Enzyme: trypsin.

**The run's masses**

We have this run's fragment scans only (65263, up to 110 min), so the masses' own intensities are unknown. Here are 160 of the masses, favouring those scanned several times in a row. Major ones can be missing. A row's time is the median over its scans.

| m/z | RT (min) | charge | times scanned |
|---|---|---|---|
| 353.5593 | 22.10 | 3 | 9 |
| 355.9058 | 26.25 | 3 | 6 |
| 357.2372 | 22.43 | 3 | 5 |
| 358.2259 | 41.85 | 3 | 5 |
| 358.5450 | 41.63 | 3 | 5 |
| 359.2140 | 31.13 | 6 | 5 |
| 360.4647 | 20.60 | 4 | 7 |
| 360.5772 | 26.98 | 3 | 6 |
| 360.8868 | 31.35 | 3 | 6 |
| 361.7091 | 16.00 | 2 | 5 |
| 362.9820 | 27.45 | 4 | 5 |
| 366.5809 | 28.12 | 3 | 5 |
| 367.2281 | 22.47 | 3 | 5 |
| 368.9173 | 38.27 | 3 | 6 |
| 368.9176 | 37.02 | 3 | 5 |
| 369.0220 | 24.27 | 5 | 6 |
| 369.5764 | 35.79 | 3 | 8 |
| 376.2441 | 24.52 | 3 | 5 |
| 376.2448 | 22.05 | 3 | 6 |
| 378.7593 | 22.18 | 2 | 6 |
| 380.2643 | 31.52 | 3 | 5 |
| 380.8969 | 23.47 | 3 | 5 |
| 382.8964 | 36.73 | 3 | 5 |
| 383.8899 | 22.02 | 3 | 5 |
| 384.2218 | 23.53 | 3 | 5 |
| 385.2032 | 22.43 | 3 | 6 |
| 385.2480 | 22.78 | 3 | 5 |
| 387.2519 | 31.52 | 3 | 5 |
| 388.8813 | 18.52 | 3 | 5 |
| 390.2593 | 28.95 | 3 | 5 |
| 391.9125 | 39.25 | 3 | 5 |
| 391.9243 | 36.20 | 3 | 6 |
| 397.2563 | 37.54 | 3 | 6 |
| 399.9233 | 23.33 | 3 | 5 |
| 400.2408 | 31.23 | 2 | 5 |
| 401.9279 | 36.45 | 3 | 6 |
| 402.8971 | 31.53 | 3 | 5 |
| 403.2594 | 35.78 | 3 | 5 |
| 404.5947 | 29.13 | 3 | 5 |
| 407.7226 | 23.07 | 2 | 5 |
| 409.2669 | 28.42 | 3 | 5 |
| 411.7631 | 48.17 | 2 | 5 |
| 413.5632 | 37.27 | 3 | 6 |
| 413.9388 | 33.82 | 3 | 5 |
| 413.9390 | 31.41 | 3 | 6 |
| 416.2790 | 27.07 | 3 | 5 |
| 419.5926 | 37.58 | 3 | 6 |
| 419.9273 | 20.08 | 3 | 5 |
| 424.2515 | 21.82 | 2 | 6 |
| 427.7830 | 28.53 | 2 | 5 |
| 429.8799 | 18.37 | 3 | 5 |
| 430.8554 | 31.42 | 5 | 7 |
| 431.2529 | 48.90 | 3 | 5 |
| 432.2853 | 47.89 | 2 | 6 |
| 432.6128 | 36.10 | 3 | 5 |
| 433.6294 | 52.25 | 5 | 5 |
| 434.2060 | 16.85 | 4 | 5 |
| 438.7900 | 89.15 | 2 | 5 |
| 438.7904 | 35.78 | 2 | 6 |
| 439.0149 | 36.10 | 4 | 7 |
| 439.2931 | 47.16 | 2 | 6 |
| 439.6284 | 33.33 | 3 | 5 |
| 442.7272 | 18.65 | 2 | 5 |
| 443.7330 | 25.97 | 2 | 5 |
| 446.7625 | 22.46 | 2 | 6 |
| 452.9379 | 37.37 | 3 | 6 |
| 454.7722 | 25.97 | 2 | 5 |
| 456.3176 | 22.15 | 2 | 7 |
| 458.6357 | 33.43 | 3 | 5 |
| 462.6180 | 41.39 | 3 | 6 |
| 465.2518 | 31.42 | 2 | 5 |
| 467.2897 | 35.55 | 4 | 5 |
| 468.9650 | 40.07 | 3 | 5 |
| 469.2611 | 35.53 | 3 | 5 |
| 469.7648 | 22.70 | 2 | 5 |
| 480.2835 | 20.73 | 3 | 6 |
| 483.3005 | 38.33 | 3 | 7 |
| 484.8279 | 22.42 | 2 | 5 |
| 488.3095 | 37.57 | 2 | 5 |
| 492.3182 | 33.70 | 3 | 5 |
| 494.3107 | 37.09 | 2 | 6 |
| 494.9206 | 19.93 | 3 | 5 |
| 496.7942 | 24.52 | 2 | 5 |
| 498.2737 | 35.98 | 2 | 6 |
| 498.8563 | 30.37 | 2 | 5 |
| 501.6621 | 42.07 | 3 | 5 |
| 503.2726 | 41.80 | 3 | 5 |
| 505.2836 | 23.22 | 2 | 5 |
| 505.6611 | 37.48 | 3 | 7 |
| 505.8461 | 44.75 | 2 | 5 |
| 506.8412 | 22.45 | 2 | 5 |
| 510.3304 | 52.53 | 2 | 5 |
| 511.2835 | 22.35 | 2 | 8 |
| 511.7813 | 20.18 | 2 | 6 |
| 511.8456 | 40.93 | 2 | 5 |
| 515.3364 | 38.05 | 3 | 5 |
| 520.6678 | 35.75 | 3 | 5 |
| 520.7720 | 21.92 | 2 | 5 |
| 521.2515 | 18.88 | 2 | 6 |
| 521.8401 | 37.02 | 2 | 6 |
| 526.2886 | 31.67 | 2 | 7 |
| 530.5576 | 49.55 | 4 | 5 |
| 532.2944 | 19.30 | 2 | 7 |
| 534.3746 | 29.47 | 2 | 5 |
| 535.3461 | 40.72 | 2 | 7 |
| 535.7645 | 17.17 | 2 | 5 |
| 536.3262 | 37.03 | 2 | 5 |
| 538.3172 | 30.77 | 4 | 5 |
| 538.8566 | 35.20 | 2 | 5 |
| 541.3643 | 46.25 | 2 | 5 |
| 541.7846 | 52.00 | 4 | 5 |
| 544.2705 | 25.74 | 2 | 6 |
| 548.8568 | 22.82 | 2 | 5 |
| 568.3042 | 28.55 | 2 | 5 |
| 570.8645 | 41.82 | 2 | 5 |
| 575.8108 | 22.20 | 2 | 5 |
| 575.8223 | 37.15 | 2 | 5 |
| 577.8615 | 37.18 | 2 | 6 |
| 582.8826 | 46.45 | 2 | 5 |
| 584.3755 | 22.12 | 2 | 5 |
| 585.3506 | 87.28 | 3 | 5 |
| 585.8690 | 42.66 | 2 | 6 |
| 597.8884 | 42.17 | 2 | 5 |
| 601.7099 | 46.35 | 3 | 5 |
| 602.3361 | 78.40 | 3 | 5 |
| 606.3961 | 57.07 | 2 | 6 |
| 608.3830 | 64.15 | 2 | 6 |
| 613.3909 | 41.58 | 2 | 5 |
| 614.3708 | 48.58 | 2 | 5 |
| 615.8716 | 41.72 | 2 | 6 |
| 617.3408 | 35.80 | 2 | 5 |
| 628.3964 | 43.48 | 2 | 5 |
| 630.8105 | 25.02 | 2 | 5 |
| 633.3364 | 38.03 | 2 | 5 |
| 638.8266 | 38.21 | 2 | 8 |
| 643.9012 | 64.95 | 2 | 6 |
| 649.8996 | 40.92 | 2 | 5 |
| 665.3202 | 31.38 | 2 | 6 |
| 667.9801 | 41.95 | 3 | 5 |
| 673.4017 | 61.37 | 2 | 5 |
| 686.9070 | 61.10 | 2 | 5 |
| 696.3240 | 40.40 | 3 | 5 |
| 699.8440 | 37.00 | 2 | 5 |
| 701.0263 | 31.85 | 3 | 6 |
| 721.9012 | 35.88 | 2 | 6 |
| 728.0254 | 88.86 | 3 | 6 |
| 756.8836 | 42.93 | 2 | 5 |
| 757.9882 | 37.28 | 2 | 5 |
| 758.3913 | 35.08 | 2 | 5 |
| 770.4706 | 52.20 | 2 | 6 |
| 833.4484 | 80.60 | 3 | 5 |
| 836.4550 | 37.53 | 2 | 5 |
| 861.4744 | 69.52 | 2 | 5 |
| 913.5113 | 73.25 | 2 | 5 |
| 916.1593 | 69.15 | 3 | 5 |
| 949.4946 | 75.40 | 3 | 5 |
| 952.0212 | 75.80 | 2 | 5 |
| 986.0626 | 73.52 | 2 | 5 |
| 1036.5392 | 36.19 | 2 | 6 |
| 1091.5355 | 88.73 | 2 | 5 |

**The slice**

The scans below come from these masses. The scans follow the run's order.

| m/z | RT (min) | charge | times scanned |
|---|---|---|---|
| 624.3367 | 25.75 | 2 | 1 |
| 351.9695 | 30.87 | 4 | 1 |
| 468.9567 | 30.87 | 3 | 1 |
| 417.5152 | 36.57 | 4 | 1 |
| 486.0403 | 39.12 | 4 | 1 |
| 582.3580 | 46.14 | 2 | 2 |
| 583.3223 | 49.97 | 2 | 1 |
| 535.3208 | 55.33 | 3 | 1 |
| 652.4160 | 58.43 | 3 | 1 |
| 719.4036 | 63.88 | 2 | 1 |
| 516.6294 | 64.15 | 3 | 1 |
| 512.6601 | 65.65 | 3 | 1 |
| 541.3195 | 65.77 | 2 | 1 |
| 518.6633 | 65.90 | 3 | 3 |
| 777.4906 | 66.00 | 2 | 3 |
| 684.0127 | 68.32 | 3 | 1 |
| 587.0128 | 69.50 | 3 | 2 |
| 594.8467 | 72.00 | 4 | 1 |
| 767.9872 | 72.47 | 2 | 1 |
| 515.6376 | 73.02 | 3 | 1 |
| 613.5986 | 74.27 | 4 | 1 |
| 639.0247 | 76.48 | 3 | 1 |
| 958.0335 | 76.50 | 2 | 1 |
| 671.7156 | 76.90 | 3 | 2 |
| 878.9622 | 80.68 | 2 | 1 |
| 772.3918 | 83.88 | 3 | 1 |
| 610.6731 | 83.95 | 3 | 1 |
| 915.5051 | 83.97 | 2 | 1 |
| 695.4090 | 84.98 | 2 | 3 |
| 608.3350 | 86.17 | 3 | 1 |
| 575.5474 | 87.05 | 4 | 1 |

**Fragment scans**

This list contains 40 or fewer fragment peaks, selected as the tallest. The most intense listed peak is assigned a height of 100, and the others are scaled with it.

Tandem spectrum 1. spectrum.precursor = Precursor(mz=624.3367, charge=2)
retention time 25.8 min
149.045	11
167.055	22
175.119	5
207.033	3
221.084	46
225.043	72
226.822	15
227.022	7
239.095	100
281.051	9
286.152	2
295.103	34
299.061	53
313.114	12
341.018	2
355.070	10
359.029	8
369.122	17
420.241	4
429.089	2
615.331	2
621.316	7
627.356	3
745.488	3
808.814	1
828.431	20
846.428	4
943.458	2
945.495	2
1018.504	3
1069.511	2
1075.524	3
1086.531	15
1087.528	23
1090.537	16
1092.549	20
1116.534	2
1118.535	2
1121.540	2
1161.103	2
Match: (+304.21)-DGGSPQVQR
Assignment confidence: fairly high, 90%
Marked peaks: y1 175.119 | y2-NH3 286.152 | b1 420.241 | p-H2O^2+ 615.331 | b4 621.316 | y5 627.356 | y8 828.431 | b6 846.428 | b7 945.495

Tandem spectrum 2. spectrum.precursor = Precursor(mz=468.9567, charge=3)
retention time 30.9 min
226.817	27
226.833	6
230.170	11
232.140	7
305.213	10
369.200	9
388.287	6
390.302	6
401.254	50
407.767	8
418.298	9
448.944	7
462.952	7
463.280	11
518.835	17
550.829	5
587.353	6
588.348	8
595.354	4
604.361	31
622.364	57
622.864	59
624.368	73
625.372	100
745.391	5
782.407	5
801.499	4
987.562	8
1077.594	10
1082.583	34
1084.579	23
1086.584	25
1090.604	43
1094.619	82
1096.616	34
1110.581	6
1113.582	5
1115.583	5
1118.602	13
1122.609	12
Match: (+304.21)-IADK(+304.21)HGR
Assignment confidence: fairly high, 95%
Marked peaks: y2 232.140 | cleaved tag 305.213 | y3 369.200 | a1 390.302 | y4^2+ 401.254 | b1 418.298 | p-H2O^3+ 462.952 | p-NH3^3+ 463.280 | b4^2+ 518.835 | b3 604.361 | y4 801.499 | y6 987.562

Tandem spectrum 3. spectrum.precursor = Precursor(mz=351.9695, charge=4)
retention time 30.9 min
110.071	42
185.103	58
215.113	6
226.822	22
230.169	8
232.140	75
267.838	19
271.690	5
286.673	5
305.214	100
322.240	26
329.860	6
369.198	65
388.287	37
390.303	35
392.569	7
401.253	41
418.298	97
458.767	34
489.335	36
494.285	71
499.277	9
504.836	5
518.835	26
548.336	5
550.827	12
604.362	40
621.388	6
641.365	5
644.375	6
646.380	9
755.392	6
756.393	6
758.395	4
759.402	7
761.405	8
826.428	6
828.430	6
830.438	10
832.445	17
The same neutral mass as scan 2, at another charge and at about the same time. Recurring here: scan 2's b1, b3, b4^2+, y2, y3 and y4^2+.
Match: (+304.21)-IADK(+304.21)HGR
Assignment confidence: high, 99%
Marked peaks: imm. H 110.071 | y3^2+ 185.103 | y2-NH3 215.113 | y2 232.140 | y4^3+ 267.838 | cleaved tag 305.214 | y6^3+ 329.860 | y3 369.198 | a1 390.303 | y4^2+ 401.253 | b1 418.298 | y5^2+ 458.767 | b2 489.335 | y6^2+ 494.285 | b4^2+ 518.835 | internal DK(+304.21) 548.336 | b3 604.362

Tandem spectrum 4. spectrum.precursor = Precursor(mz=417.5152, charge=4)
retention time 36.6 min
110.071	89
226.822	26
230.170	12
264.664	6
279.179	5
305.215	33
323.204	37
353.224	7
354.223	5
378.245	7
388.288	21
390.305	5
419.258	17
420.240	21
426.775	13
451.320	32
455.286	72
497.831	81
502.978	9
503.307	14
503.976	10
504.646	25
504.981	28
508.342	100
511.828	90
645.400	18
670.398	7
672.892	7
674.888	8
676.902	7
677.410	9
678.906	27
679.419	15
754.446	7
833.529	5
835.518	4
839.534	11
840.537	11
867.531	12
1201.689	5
Match: (+304.21)-DK(+304.21)GLHGK(+304.21)
Assignment confidence: high, 99%
Marked peaks: imm. H 110.071 | cleaved tag 305.215 | y3^2+ 323.204 | b1 420.240 | b2^2+ 426.775 | y1 451.320 | b3^2+ 455.286 | y2 508.342 | b4^2+ 511.828 | y3 645.400 | b2-NH3 835.518

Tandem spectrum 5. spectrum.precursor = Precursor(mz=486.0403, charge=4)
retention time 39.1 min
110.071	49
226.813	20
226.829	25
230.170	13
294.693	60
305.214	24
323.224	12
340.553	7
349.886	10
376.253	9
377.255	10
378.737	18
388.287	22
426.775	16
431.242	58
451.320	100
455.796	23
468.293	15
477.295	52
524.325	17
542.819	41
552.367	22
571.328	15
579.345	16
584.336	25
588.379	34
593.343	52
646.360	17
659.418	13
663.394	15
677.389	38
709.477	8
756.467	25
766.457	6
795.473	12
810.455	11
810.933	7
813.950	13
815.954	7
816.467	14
Match: (+304.21)-DK(+304.21)TMTPAHK(+304.21)
Assignment confidence: high, 99%
Marked peaks: imm. H 110.071 | y2^2+ 294.693 | cleaved tag 305.214 | y4^2+ 378.737 | b2^2+ 426.775 | y1 451.320 | b3-H2O^2+ 468.293 | b3^2+ 477.295 | b4^2+ 542.819 | b5-H2O^2+ 584.336 | y2 588.379 | b5^2+ 593.343 | y3 659.418 | b7^2+ 677.389 | y4 756.467

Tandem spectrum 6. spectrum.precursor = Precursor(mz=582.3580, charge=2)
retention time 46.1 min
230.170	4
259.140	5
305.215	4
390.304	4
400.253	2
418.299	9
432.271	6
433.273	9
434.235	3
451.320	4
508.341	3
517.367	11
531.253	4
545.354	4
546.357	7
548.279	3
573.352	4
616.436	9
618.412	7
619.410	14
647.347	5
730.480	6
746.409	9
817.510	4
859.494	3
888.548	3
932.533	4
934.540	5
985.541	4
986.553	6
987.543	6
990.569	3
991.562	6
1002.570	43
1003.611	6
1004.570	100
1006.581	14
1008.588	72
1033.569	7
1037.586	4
Match: (+304.21)-LVVNSATR
Assignment confidence: high, 99%
Marked peaks: y2-NH3 259.140 | cleaved tag 305.215 | a1 390.304 | b1 418.299 | y4 434.235 | b2 517.367 | y5-NH3 531.253 | y5 548.279 | p-H2O^2+ 573.352 | b3 616.436 | y6 647.347 | b4 730.480 | y7 746.409 | b5 817.510 | b6 888.548

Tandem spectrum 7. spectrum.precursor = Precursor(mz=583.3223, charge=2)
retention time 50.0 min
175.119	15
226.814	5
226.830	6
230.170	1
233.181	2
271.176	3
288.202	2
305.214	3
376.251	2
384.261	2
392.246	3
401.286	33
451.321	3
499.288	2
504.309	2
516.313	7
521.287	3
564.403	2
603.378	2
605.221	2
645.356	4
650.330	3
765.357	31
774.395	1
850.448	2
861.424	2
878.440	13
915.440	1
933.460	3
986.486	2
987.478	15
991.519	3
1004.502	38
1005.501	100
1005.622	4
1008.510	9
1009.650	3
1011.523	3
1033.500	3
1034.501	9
Match: (+304.21)-SEEDLLR
Assignment confidence: high, 99%
Marked peaks: y1 175.119 | y2-NH3 271.176 | y2 288.202 | cleaved tag 305.214 | y3-NH3 384.261 | b1 392.246 | y3 401.286 | y4-NH3 499.288 | y4 516.313 | b2 521.287 | y5 645.356 | b3 650.330 | b4 765.357 | y6 774.395 | a5 850.448 | b5 878.440 | b6 991.519

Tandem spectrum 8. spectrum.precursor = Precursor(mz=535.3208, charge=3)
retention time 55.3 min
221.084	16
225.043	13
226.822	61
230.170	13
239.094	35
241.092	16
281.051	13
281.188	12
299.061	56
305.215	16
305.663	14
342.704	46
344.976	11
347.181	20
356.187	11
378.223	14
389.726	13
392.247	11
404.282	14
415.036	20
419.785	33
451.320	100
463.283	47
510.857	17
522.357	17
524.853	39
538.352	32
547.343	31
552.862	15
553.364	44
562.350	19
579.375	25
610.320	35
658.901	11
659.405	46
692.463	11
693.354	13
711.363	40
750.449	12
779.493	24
Match: (+304.21)-SAM(+15.99)TISLQK(+304.21) selected as M+1
Assignment confidence: fairly high, 90%
Competing matches: (+304.21)-LEHAVPMAK(+304.21) (very low, 5%)
More than one peptide fits the precursor and some of the fragments.
Marked peaks for the first candidate: cleaved tag 305.215 | b1 392.247 | y1 451.320 | b2 463.283 | y2-NH3 562.350 | y2 579.375 | b3 610.320 | y3 692.463 | b4-H2O 693.354 | b4 711.363 | y4 779.493

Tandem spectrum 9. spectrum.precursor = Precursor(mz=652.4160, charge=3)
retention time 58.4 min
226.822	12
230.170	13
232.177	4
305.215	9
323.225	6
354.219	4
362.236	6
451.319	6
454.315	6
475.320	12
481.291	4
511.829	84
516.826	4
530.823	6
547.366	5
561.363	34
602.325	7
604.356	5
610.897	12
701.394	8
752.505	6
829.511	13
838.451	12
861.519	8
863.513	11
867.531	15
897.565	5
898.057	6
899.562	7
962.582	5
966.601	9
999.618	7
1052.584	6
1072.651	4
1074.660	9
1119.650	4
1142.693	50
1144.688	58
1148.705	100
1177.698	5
Match: (+304.21)-VK(+304.21)PEIETVK(+304.21)
Assignment confidence: low, 60%
Marked peaks: cleaved tag 305.215 | y1 451.319 | y7 1119.650

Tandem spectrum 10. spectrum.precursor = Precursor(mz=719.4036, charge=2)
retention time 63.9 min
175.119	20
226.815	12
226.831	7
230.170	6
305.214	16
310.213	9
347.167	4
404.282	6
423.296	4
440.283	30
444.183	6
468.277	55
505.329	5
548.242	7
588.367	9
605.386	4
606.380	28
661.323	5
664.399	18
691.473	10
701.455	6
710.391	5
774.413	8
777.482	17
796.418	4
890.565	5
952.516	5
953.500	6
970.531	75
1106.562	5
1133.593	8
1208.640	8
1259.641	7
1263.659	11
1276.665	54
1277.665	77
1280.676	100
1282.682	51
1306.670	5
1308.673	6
Match: (+304.21)-YPVLLSNGDR
Assignment confidence: high, 99%
Marked peaks: y1 175.119 | cleaved tag 305.214 | internal PVL 310.213 | y3 347.167 | internal PVLL 423.296 | a1 440.283 | y4-NH3 444.183 | b1 468.277 | y5 548.242 | y6 661.323 | b3 664.399 | y7 774.413 | b4 777.482 | b5 890.565 | y9-H2O 952.516 | y9-NH3 953.500 | y9 970.531

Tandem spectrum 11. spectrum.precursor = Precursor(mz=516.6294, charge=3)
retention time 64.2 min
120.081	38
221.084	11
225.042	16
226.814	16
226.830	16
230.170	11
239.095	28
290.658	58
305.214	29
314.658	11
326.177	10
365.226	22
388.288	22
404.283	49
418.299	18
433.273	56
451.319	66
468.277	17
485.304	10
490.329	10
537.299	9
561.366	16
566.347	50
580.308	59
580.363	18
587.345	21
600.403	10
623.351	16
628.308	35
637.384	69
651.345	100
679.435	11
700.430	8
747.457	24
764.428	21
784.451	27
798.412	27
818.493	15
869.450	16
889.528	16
Match: (+304.21)-GAM(+15.99)ALFGEK(+304.21)
Assignment confidence: high, 99%
Marked peaks: imm. F 120.081 | cleaved tag 305.214 | b2 433.273 | y1 451.319 | b3 580.308 | y2 580.363 | b4-CH4SO 587.345 | a4 623.351 | y3 637.384 | b4 651.345 | b5-CH4SO 700.430 | b5 764.428 | y4 784.451

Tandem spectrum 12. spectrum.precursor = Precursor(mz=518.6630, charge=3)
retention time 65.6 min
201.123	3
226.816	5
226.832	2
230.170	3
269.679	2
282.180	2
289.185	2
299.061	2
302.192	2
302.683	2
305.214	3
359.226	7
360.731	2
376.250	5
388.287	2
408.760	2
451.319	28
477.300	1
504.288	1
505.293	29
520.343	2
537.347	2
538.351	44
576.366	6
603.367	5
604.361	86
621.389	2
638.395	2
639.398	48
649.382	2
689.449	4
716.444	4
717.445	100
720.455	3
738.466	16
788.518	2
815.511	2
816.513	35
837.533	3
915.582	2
Match: (+304.21)-AEVLVVTSK(+304.21)
Assignment confidence: high, 99%
Marked peaks: internal VT 201.123 | y2^2+ 269.679 | cleaved tag 305.214 | y4-H2O^2+ 360.731 | b1 376.250 | y1 451.319 | a2 477.300 | b2 505.293 | y2-H2O 520.343 | y2 538.351 | a3 576.366 | b3 604.361 | y3-H2O 621.389 | y3 639.398 | a4 689.449 | b4 717.445 | y4-H2O 720.455 | y4 738.466 | a5 788.518 | b5 816.513 | y5 837.533 | b6 915.582

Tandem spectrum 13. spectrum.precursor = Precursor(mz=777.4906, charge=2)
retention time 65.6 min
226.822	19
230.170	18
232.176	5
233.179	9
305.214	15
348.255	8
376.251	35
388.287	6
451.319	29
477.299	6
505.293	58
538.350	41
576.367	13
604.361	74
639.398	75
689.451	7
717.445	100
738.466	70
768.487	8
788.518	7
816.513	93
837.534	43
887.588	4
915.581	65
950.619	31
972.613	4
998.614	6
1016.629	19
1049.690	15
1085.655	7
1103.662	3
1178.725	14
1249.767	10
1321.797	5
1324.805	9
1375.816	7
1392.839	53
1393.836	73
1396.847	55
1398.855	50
The same neutral mass as scan 12, at another charge and at about the same time. The peaks in common include that scan's b4, b5, b6, y1, y2, y3, y4 and y5.
Match: (+304.21)-AEVLVVTSK(+304.21)
Assignment confidence: high, 99%
Marked peaks: cleaved tag 305.214 | a1 348.255 | b1 376.251 | y1 451.319 | a2 477.299 | b2 505.293 | y2 538.350 | a3 576.367 | b3 604.361 | y3 639.398 | a4 689.451 | b4 717.445 | y4 738.466 | p-H2O^2+ 768.487 | a5 788.518 | b5 816.513 | y5 837.534 | a6 887.588 | b6 915.581 | y6 950.619 | b7-H2O 998.614 | b7 1016.629 | y7 1049.690 | b8-H2O 1085.655 | b8 1103.662 | y8 1178.725

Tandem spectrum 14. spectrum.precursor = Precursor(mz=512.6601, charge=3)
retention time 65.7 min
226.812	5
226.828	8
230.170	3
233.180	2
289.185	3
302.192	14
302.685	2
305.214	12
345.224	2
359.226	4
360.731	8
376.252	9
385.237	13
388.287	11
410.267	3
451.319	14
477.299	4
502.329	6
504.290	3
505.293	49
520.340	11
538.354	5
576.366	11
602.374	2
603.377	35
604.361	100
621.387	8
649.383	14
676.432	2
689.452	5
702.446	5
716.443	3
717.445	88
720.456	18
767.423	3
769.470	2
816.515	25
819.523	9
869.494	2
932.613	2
Match: (+304.21)-AEVLVVTS(-18.01)K(+304.21)
Assignment confidence: low, 50%
Competing matches: (+304.21)-AEVLVVT(-18.01)SK(+304.21) (low, 40%)
The doubt is over which residue is modified.
Marked peaks for the first candidate: y3-H2O^2+ 302.192 | y3-NH3^2+ 302.685 | cleaved tag 305.214 | y4^2+ 360.731 | b1 376.252 | y5^2+ 410.267 | y1 451.319 | a2 477.299 | y2-H2O 502.329 | b2 505.293 | y2 520.340 | a3 576.366 | y3-H2O 603.377 | b3 604.361 | y3 621.387 | a4 689.452 | y4-H2O 702.446 | b4 717.445 | y4 720.456 | b5 816.515 | y5 819.523 | y6 932.613

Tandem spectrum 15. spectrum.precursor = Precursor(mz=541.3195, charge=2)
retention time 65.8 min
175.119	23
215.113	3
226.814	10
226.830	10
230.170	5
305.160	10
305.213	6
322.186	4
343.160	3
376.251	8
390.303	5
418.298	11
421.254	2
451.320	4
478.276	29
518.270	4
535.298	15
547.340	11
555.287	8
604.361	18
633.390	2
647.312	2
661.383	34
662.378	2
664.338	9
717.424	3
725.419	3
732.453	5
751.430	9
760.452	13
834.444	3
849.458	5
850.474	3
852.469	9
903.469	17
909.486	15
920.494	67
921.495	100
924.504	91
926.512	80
Match: (+304.21)-LADFVGR
Assignment confidence: fairly high, 90%
Marked peaks: y1 175.119 | y2-NH3 215.113 | cleaved tag 305.213 | a1 390.303 | b1 418.298 | y4 478.276 | b3 604.361 | y6-NH3 647.312 | y6 664.338 | b4 751.430

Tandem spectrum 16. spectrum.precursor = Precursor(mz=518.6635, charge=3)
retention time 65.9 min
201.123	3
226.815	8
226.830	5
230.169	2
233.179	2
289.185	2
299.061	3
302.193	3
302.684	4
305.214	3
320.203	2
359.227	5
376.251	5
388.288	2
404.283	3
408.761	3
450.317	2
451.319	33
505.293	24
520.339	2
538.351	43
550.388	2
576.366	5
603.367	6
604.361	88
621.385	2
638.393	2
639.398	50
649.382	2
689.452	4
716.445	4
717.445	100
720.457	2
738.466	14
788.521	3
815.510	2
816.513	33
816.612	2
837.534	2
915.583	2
Same precursor as scan 12 and at about the same time. The peaks in common include that scan's b4, b5, b6, y1, y2, y3, y4 and y5.
Match: (+304.21)-AEVLVVTSK(+304.21)
Assignment confidence: high, 99%
Marked peaks: internal VT 201.123 | cleaved tag 305.214 | y3^2+ 320.203 | b1 376.251 | y1 451.319 | b2 505.293 | y2-H2O 520.339 | y2 538.351 | a3 576.366 | b3 604.361 | y3-H2O 621.385 | y3 639.398 | a4 689.452 | b4 717.445 | y4-H2O 720.457 | y4 738.466 | a5 788.521 | b5 816.513 | y5 837.534 | b6 915.583

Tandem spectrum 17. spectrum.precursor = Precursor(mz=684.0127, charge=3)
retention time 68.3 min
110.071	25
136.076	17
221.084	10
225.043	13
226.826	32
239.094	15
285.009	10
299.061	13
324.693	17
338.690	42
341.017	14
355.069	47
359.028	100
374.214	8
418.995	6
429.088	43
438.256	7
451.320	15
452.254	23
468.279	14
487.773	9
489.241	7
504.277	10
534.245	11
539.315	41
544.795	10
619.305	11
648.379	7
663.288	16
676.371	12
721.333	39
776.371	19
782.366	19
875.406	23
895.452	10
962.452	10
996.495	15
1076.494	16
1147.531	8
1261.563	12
Match: (+304.21)-YAHLNANWLEMNNR
Assignment confidence: high, 99%
Marked peaks: imm. H 110.071 | imm. Y 136.076 | b3^2+ 338.690 | b5^2+ 452.254 | b1 468.279 | b6^2+ 487.773 | y4 534.245 | b2 539.315 | b7^2+ 544.795 | a3 648.379 | y5 663.288 | b3 676.371 | y6 776.371 | y7 962.452 | y8 1076.494 | y9 1147.531 | y10 1261.563

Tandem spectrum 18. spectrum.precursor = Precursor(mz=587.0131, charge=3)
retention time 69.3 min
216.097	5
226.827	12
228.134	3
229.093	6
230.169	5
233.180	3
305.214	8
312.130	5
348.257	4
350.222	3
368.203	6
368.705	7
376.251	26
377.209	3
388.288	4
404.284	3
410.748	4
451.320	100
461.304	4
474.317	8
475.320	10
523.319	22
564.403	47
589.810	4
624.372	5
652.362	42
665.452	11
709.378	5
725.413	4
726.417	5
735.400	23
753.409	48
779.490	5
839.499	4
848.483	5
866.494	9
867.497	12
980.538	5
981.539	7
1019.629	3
Match: (+304.21)-AFETLNNTIK(+304.21)
Assignment confidence: high, 99%
Marked peaks: internal NT 216.097 | internal LN 228.134 | internal NN 229.093 | cleaved tag 305.214 | a1 348.257 | b1 376.251 | y1 451.320 | b2 523.319 | y2 564.403 | a3 624.372 | b3 652.362 | y3 665.452 | a4 725.413 | b4-H2O 735.400 | b4 753.409 | y4 779.490 | b5-H2O 848.483 | b5 866.494 | b6 980.538

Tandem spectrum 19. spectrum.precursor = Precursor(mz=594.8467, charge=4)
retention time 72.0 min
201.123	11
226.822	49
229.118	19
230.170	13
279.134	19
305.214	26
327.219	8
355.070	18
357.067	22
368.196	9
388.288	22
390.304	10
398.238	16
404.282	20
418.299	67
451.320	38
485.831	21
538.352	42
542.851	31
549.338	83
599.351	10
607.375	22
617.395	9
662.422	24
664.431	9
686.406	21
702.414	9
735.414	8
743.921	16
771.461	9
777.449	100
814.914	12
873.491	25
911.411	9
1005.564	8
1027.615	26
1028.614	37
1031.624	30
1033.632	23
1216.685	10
Match: (+304.21)-IMIDLDGTENK(+304.21)SK(+304.21)
Assignment confidence: high, 99%
Marked peaks: internal ID-CO 201.123 | internal ID 229.118 | cleaved tag 305.214 | a1 390.304 | b1 418.299 | y1 451.320 | y3^2+ 485.831 | y2 538.352 | y4^2+ 542.851 | b2 549.338 | y5^2+ 607.375 | b3 662.422 | y7^2+ 686.406 | y8-NH3^2+ 735.414 | y8^2+ 743.921 | b4 777.449 | b6 1005.564

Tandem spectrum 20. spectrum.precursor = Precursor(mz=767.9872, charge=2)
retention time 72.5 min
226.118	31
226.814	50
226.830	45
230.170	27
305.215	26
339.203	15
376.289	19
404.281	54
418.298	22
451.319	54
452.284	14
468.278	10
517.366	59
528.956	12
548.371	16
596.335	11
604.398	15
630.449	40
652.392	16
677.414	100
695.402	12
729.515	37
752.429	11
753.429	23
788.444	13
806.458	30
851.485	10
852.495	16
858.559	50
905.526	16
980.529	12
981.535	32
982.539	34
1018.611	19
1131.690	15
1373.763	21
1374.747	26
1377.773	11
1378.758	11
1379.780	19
Match: (+304.21)-VLLVEPEK(+304.21)
Assignment confidence: fairly high, 90%
Competing matches: (+304.21)-VIIVEPEK(+304.21) (very low, 10%)
The sequence fits with Ile and with Leu.
Marked peaks for the first candidate: cleaved tag 305.215 | a1 376.289 | b1 404.281 | y1 451.319 | b2 517.366 | b3 630.449 | y3 677.414 | b4 729.515 | y4-H2O 788.444 | y4 806.458 | b5 858.559 | y5 905.526 | y6 1018.611 | y7 1131.690

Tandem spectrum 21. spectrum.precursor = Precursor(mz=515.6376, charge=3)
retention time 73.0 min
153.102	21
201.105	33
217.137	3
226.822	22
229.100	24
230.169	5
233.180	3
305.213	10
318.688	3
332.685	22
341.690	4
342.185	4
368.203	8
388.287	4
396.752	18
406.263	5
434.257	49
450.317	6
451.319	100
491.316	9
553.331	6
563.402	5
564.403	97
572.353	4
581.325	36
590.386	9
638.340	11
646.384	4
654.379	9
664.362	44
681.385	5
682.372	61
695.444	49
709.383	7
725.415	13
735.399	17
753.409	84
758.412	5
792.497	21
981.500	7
Match: (+304.21)-EFTAPMLK(+304.21)
Assignment confidence: high, 99%
Marked peaks: internal PM-CO 201.105 | internal PM 229.100 | cleaved tag 305.213 | internal PML 342.185 | y4^2+ 396.752 | a1 406.263 | b1 434.257 | y1 451.319 | a2 553.331 | y2 564.403 | b2 581.325 | a3 654.379 | b3-H2O 664.362 | b3 682.372 | y3 695.444 | a4 725.415 | b4-H2O 735.399 | b4 753.409 | y4 792.497 | b6 981.500

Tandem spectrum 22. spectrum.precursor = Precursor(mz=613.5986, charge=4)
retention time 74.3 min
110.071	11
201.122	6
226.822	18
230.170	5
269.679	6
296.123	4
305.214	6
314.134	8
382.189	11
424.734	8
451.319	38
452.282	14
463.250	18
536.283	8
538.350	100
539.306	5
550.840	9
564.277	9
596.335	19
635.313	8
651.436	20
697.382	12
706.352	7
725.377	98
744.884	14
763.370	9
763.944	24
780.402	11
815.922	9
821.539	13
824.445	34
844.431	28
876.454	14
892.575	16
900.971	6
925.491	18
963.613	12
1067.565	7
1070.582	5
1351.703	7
Match: (+304.21)-FSGEVTPESLHAAGLISK(+304.21)
Assignment confidence: high, 99%
Marked peaks: imm. H 110.071 | internal VT 201.122 | y2^2+ 269.679 | internal PES-H2O 296.123 | cleaved tag 305.214 | internal PES 314.134 | y1 451.319 | b1 452.282 | y2 538.350 | y8^2+ 550.840 | internal PESLH 564.277 | b3 596.335 | internal PESLHA 635.313 | y3 651.436 | a4 697.382 | b4 725.377 | b11^2+ 744.884 | y12^2+ 763.944 | b12^2+ 780.402 | b13^2+ 815.922 | y5 821.539 | b5 824.445 | b14^2+ 844.431 | y6 892.575 | b15^2+ 900.971 | b6 925.491 | y7 963.613 | b10 1351.703

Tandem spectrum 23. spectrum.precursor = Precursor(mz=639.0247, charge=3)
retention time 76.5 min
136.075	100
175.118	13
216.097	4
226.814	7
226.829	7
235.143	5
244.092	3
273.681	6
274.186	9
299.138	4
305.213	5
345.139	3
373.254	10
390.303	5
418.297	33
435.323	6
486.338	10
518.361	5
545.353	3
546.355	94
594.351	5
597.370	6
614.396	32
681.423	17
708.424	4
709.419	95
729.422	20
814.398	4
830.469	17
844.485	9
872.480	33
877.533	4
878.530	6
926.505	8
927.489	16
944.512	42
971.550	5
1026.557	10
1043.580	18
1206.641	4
Match: (+304.21)-LQYYVNTDQLVVR
Assignment confidence: high, 99%
Marked peaks: imm. Y 136.075 | y1 175.118 | internal NT 216.097 | internal DQ 244.092 | y2 274.186 | cleaved tag 305.213 | internal TDQ 345.139 | y3 373.254 | a1 390.303 | b1 418.297 | y4 486.338 | a2 518.361 | b2 546.355 | y5-NH3 597.370 | y5 614.396 | a3 681.423 | b3 709.419 | y6 729.422 | y7 830.469 | a4 844.485 | b4 872.480 | y8-H2O 926.505 | y8-NH3 927.489 | y8 944.512 | b5 971.550 | y9-NH3 1026.557 | y9 1043.580 | y10 1206.641

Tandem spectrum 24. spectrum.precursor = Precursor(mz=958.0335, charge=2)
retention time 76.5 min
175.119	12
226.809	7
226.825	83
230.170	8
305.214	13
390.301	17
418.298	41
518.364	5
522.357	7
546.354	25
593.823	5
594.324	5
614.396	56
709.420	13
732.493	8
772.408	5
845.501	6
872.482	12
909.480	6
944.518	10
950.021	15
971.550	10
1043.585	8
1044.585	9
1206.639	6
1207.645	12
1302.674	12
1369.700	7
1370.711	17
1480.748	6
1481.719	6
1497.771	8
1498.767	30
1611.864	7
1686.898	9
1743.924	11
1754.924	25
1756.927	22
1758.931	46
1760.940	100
Same neutral mass as scan 23, at another charge and at about the same time. Recurring here: scan 23's b3, b4, b5, y1, y5, y8, y9 and y10.
Match: (+304.21)-LQYYVNTDQLVVR
Assignment confidence: high, 99%
Marked peaks: y1 175.119 | cleaved tag 305.214 | a1 390.301 | b1 418.298 | a2 518.364 | b2 546.354 | y5 614.396 | b3 709.420 | b4 872.482 | y8 944.518 | b5 971.550 | y9 1043.585 | y9 isotope 1044.585 | y10 1206.639 | y11 1369.700 | y12-NH3 1480.748 | y12 1497.771

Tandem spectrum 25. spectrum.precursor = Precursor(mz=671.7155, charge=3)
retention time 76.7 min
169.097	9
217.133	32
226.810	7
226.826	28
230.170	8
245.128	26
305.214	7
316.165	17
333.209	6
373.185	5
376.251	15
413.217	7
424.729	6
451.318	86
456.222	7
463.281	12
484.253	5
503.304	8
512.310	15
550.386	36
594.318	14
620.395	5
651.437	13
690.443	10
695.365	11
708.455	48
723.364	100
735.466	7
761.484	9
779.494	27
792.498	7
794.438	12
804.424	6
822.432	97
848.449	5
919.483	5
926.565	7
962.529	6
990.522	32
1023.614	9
Match: (+304.21)-ASMEVPAPFAGTVK(+304.21)
Assignment confidence: high, 99%
Marked peaks: internal PA 169.097 | internal PF-CO 217.133 | internal PF 245.128 | cleaved tag 305.214 | internal APF 316.165 | internal PFAG 373.185 | b1 376.251 | internal PAPF 413.217 | y1 451.318 | b2 463.281 | internal PAPFA 484.253 | y7-H2O^2+ 503.304 | y7^2+ 512.310 | y2 550.386 | b3 594.318 | y3 651.437 | y4-H2O 690.443 | a4 695.365 | y4 708.455 | b4 723.364 | y5-H2O 761.484 | y5 779.494 | a5 794.438 | b5-H2O 804.424 | b5 822.432 | b6 919.483 | y6 926.565 | a7 962.529 | b7 990.522 | y7 1023.614

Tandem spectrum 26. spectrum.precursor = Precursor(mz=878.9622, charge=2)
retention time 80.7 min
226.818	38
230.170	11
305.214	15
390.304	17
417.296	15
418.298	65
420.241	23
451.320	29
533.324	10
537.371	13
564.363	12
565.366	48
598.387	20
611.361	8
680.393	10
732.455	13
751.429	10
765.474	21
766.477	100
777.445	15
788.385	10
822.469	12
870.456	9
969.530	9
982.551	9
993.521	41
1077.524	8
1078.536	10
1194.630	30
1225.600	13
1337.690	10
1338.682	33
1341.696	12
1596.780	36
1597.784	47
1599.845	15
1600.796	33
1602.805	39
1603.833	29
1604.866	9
Match: (+304.21)-DLFAAFPATAGSER
Assignment confidence: fairly high, 90%
Marked peaks: cleaved tag 305.214 | b1 420.241 | b2 533.324 | b3 680.393 | b4 751.429 | y8 788.385 | b5 822.469 | p-NH3^2+ 870.456 | b6 969.530 | y11 1077.524 | y11 isotope 1078.536 | y13 1337.690

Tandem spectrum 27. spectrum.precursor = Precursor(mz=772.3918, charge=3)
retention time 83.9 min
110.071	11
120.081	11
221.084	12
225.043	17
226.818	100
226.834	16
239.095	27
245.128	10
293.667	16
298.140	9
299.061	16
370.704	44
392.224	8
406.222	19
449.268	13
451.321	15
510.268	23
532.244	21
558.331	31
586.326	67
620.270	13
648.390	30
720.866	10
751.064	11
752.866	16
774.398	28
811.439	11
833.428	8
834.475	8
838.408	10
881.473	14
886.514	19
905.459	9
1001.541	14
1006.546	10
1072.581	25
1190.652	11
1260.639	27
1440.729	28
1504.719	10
Match: (+304.21)-SGHPGAPM(+15.99)GMADIAEVLWR
Assignment confidence: fairly high, 85%
Competing matches: (+304.21)-SGHPGAPMGM(+15.99)ADIAEVLWR (very low, 5%)
The doubt is over which residue is modified.
Marked peaks for the first candidate: imm. H 110.071 | b3^2+ 293.667 | b5^2+ 370.704 | b6^2+ 406.222 | b2 449.268 | a3 558.331 | b3 586.326 | y13-CH4SO^2+ 720.866 | y13^2+ 752.866 | b6 811.439 | y7 886.514 | y8 1001.541 | y9 1072.581 | y11 1260.639 | y13-CH4SO 1440.729 | y13 1504.719

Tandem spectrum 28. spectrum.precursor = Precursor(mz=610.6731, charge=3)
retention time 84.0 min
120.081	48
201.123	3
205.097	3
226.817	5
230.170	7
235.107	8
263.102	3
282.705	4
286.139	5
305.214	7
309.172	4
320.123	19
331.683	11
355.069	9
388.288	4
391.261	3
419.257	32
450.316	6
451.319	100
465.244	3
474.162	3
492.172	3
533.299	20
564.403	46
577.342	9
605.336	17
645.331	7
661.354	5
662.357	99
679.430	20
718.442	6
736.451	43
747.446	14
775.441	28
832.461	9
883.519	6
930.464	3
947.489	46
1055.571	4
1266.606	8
Match: (+304.21)-NWGIGDFGDLK(+304.21)
Assignment confidence: high, 99%
Marked peaks: imm. F 120.081 | internal FG 205.097 | internal DF-CO 235.107 | internal DF 263.102 | y2^2+ 282.705 | internal IGD 286.139 | cleaved tag 305.214 | internal GDF 320.123 | a1 391.261 | b1 419.257 | y1 451.319 | y2 564.403 | a2 577.342 | b2 605.336 | b3-NH3 645.331 | b3 662.357 | y3 679.430 | y4-H2O 718.442 | y4 736.451 | a4 747.446 | b4 775.441 | b5 832.461 | y5 883.519 | b6-NH3 930.464 | b6 947.489 | y7 1055.571 | b9 1266.606

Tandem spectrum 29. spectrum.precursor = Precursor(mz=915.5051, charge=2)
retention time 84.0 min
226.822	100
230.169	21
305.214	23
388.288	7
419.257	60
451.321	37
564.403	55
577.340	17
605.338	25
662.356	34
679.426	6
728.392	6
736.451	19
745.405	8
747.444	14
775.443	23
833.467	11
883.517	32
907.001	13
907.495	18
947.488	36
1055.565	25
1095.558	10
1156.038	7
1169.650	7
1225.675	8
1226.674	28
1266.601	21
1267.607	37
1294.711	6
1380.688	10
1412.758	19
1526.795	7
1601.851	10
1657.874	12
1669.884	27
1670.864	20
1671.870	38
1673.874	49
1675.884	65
The same neutral mass as scan 28, at another charge and at about the same time. Recurring here: that scan's b6, b9, y1, y2, y3, y4, y5 and y7.
Match: (+304.21)-NWGIGDFGDLK(+304.21)
Assignment confidence: high, 99%
Marked peaks: cleaved tag 305.214 | b1 419.257 | y1 451.321 | y2 564.403 | a2 577.340 | b2 605.338 | b3 662.356 | y3 679.426 | y4 736.451 | a4 747.444 | b4 775.443 | y5 883.517 | p-NH3^2+ 907.001 | p-NH3^2+ isotope 907.495 | b6 947.488 | y7 1055.565 | y9 1225.675 | b9 1266.601

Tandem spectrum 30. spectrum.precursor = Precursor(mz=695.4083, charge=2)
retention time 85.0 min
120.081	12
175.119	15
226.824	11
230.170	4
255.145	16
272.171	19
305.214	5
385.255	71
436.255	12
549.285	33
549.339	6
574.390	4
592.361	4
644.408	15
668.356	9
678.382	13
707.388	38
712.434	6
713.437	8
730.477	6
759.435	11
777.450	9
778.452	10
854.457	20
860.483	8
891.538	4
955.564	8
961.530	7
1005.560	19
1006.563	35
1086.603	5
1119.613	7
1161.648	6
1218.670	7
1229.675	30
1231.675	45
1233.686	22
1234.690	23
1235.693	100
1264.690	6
Match: (+304.21)-MLEVLDIPR
Assignment confidence: high, 99%
Marked peaks: y1 175.119 | y2-NH3 255.145 | y2 272.171 | cleaved tag 305.214 | y3 385.255 | b1 436.255 | b2 549.339 | b3 678.382 | y6 712.434 | b4-H2O 759.435 | b4 777.450 | b6 1005.560

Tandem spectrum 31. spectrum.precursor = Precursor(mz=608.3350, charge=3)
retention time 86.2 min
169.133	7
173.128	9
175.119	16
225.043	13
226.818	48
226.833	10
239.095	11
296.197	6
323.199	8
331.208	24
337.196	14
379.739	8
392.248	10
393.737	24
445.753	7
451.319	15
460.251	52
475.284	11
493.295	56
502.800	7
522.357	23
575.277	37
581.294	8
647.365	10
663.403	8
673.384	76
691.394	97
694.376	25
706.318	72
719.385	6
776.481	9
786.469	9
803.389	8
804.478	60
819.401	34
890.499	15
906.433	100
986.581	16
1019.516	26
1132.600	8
Match: (+304.21)-STPTLLSLMDEGVR
Assignment confidence: high, 99%
Marked peaks: y1 175.119 | y3 331.208 | b1 392.248 | y4 460.251 | b2-H2O 475.284 | b2 493.295 | y5 575.277 | a4 663.403 | b4-H2O 673.384 | b4 691.394 | y6 706.318 | a5 776.481 | b5-H2O 786.469 | b5 804.478 | y7 819.401 | y8 906.433 | b7-H2O 986.581 | y9 1019.516 | y10 1132.600

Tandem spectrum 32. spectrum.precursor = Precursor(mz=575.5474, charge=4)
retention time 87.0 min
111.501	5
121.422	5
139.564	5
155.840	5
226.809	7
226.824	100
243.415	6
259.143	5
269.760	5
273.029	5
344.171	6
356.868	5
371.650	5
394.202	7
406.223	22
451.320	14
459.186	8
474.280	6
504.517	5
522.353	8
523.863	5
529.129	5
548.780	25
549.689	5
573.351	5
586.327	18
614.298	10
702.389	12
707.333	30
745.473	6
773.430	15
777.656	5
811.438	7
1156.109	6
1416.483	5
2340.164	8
Against scan 27, this peptide measures about 15.99 Da lighter. The peaks in common include scan 27's b3, b6 and b6^2+.
Match: (+304.21)-SGHPGAPMGMADIAEVLWR
Assignment confidence: high, 99%
Marked peaks: y2-NH3 344.171 | b6^2+ 406.223 | y3 474.280 | b9^2+ 548.780 | y4 573.351 | b3 586.327 | b10^2+ 614.298 | y5 702.389 | b12^2+ 707.333 | y6 773.430 | b6 811.438

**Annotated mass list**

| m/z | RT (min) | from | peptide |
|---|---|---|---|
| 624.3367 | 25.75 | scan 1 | (+304.21)-DGGSPQVQR |
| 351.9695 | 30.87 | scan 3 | (+304.21)-IADK(+304.21)HGR |
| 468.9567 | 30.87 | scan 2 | (+304.21)-IADK(+304.21)HGR |
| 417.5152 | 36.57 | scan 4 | (+304.21)-DK(+304.21)GLHGK(+304.21) |
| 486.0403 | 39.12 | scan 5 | (+304.21)-DK(+304.21)TMTPAHK(+304.21) |
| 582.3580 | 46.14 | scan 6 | (+304.21)-LVVNSATR |
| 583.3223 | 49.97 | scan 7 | (+304.21)-SEEDLLR |
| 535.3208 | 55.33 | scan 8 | (+304.21)-SAM(+15.99)TISLQK(+304.21) selected as M+1 |
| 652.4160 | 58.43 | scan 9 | (+304.21)-VK(+304.21)PEIETVK(+304.21) (uncertain) |
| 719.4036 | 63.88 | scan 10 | (+304.21)-YPVLLSNGDR |
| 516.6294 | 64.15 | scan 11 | (+304.21)-GAM(+15.99)ALFGEK(+304.21) |
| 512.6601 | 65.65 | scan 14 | (+304.21)-AEVLVVTS(-18.01)K(+304.21) (site uncertain) |
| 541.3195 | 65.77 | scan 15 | (+304.21)-LADFVGR |
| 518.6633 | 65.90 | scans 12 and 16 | (+304.21)-AEVLVVTSK(+304.21) |
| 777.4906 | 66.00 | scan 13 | (+304.21)-AEVLVVTSK(+304.21) |
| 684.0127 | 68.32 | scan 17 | (+304.21)-YAHLNANWLEMNNR |
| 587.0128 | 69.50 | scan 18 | (+304.21)-AFETLNNTIK(+304.21) |
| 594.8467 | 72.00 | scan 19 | (+304.21)-IMIDLDGTENK(+304.21)SK(+304.21) |
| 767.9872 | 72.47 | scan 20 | (+304.21)-VLLVEPEK(+304.21) |
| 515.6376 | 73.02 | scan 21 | (+304.21)-EFTAPMLK(+304.21) |
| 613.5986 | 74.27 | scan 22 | (+304.21)-FSGEVTPESLHAAGLISK(+304.21) |
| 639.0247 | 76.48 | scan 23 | (+304.21)-LQYYVNTDQLVVR |
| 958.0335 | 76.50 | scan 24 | (+304.21)-LQYYVNTDQLVVR |
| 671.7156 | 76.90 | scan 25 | (+304.21)-ASMEVPAPFAGTVK(+304.21) |
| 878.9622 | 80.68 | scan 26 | (+304.21)-DLFAAFPATAGSER |
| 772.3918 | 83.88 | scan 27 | (+304.21)-SGHPGAPM(+15.99)GMADIAEVLWR (site uncertain) |
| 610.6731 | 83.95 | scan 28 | (+304.21)-NWGIGDFGDLK(+304.21) |
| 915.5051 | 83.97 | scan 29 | (+304.21)-NWGIGDFGDLK(+304.21) |
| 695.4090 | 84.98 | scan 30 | (+304.21)-MLEVLDIPR |
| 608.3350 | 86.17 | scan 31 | (+304.21)-STPTLLSLMDEGVR |
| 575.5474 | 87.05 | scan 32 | (+304.21)-SGHPGAPMGMADIAEVLWR |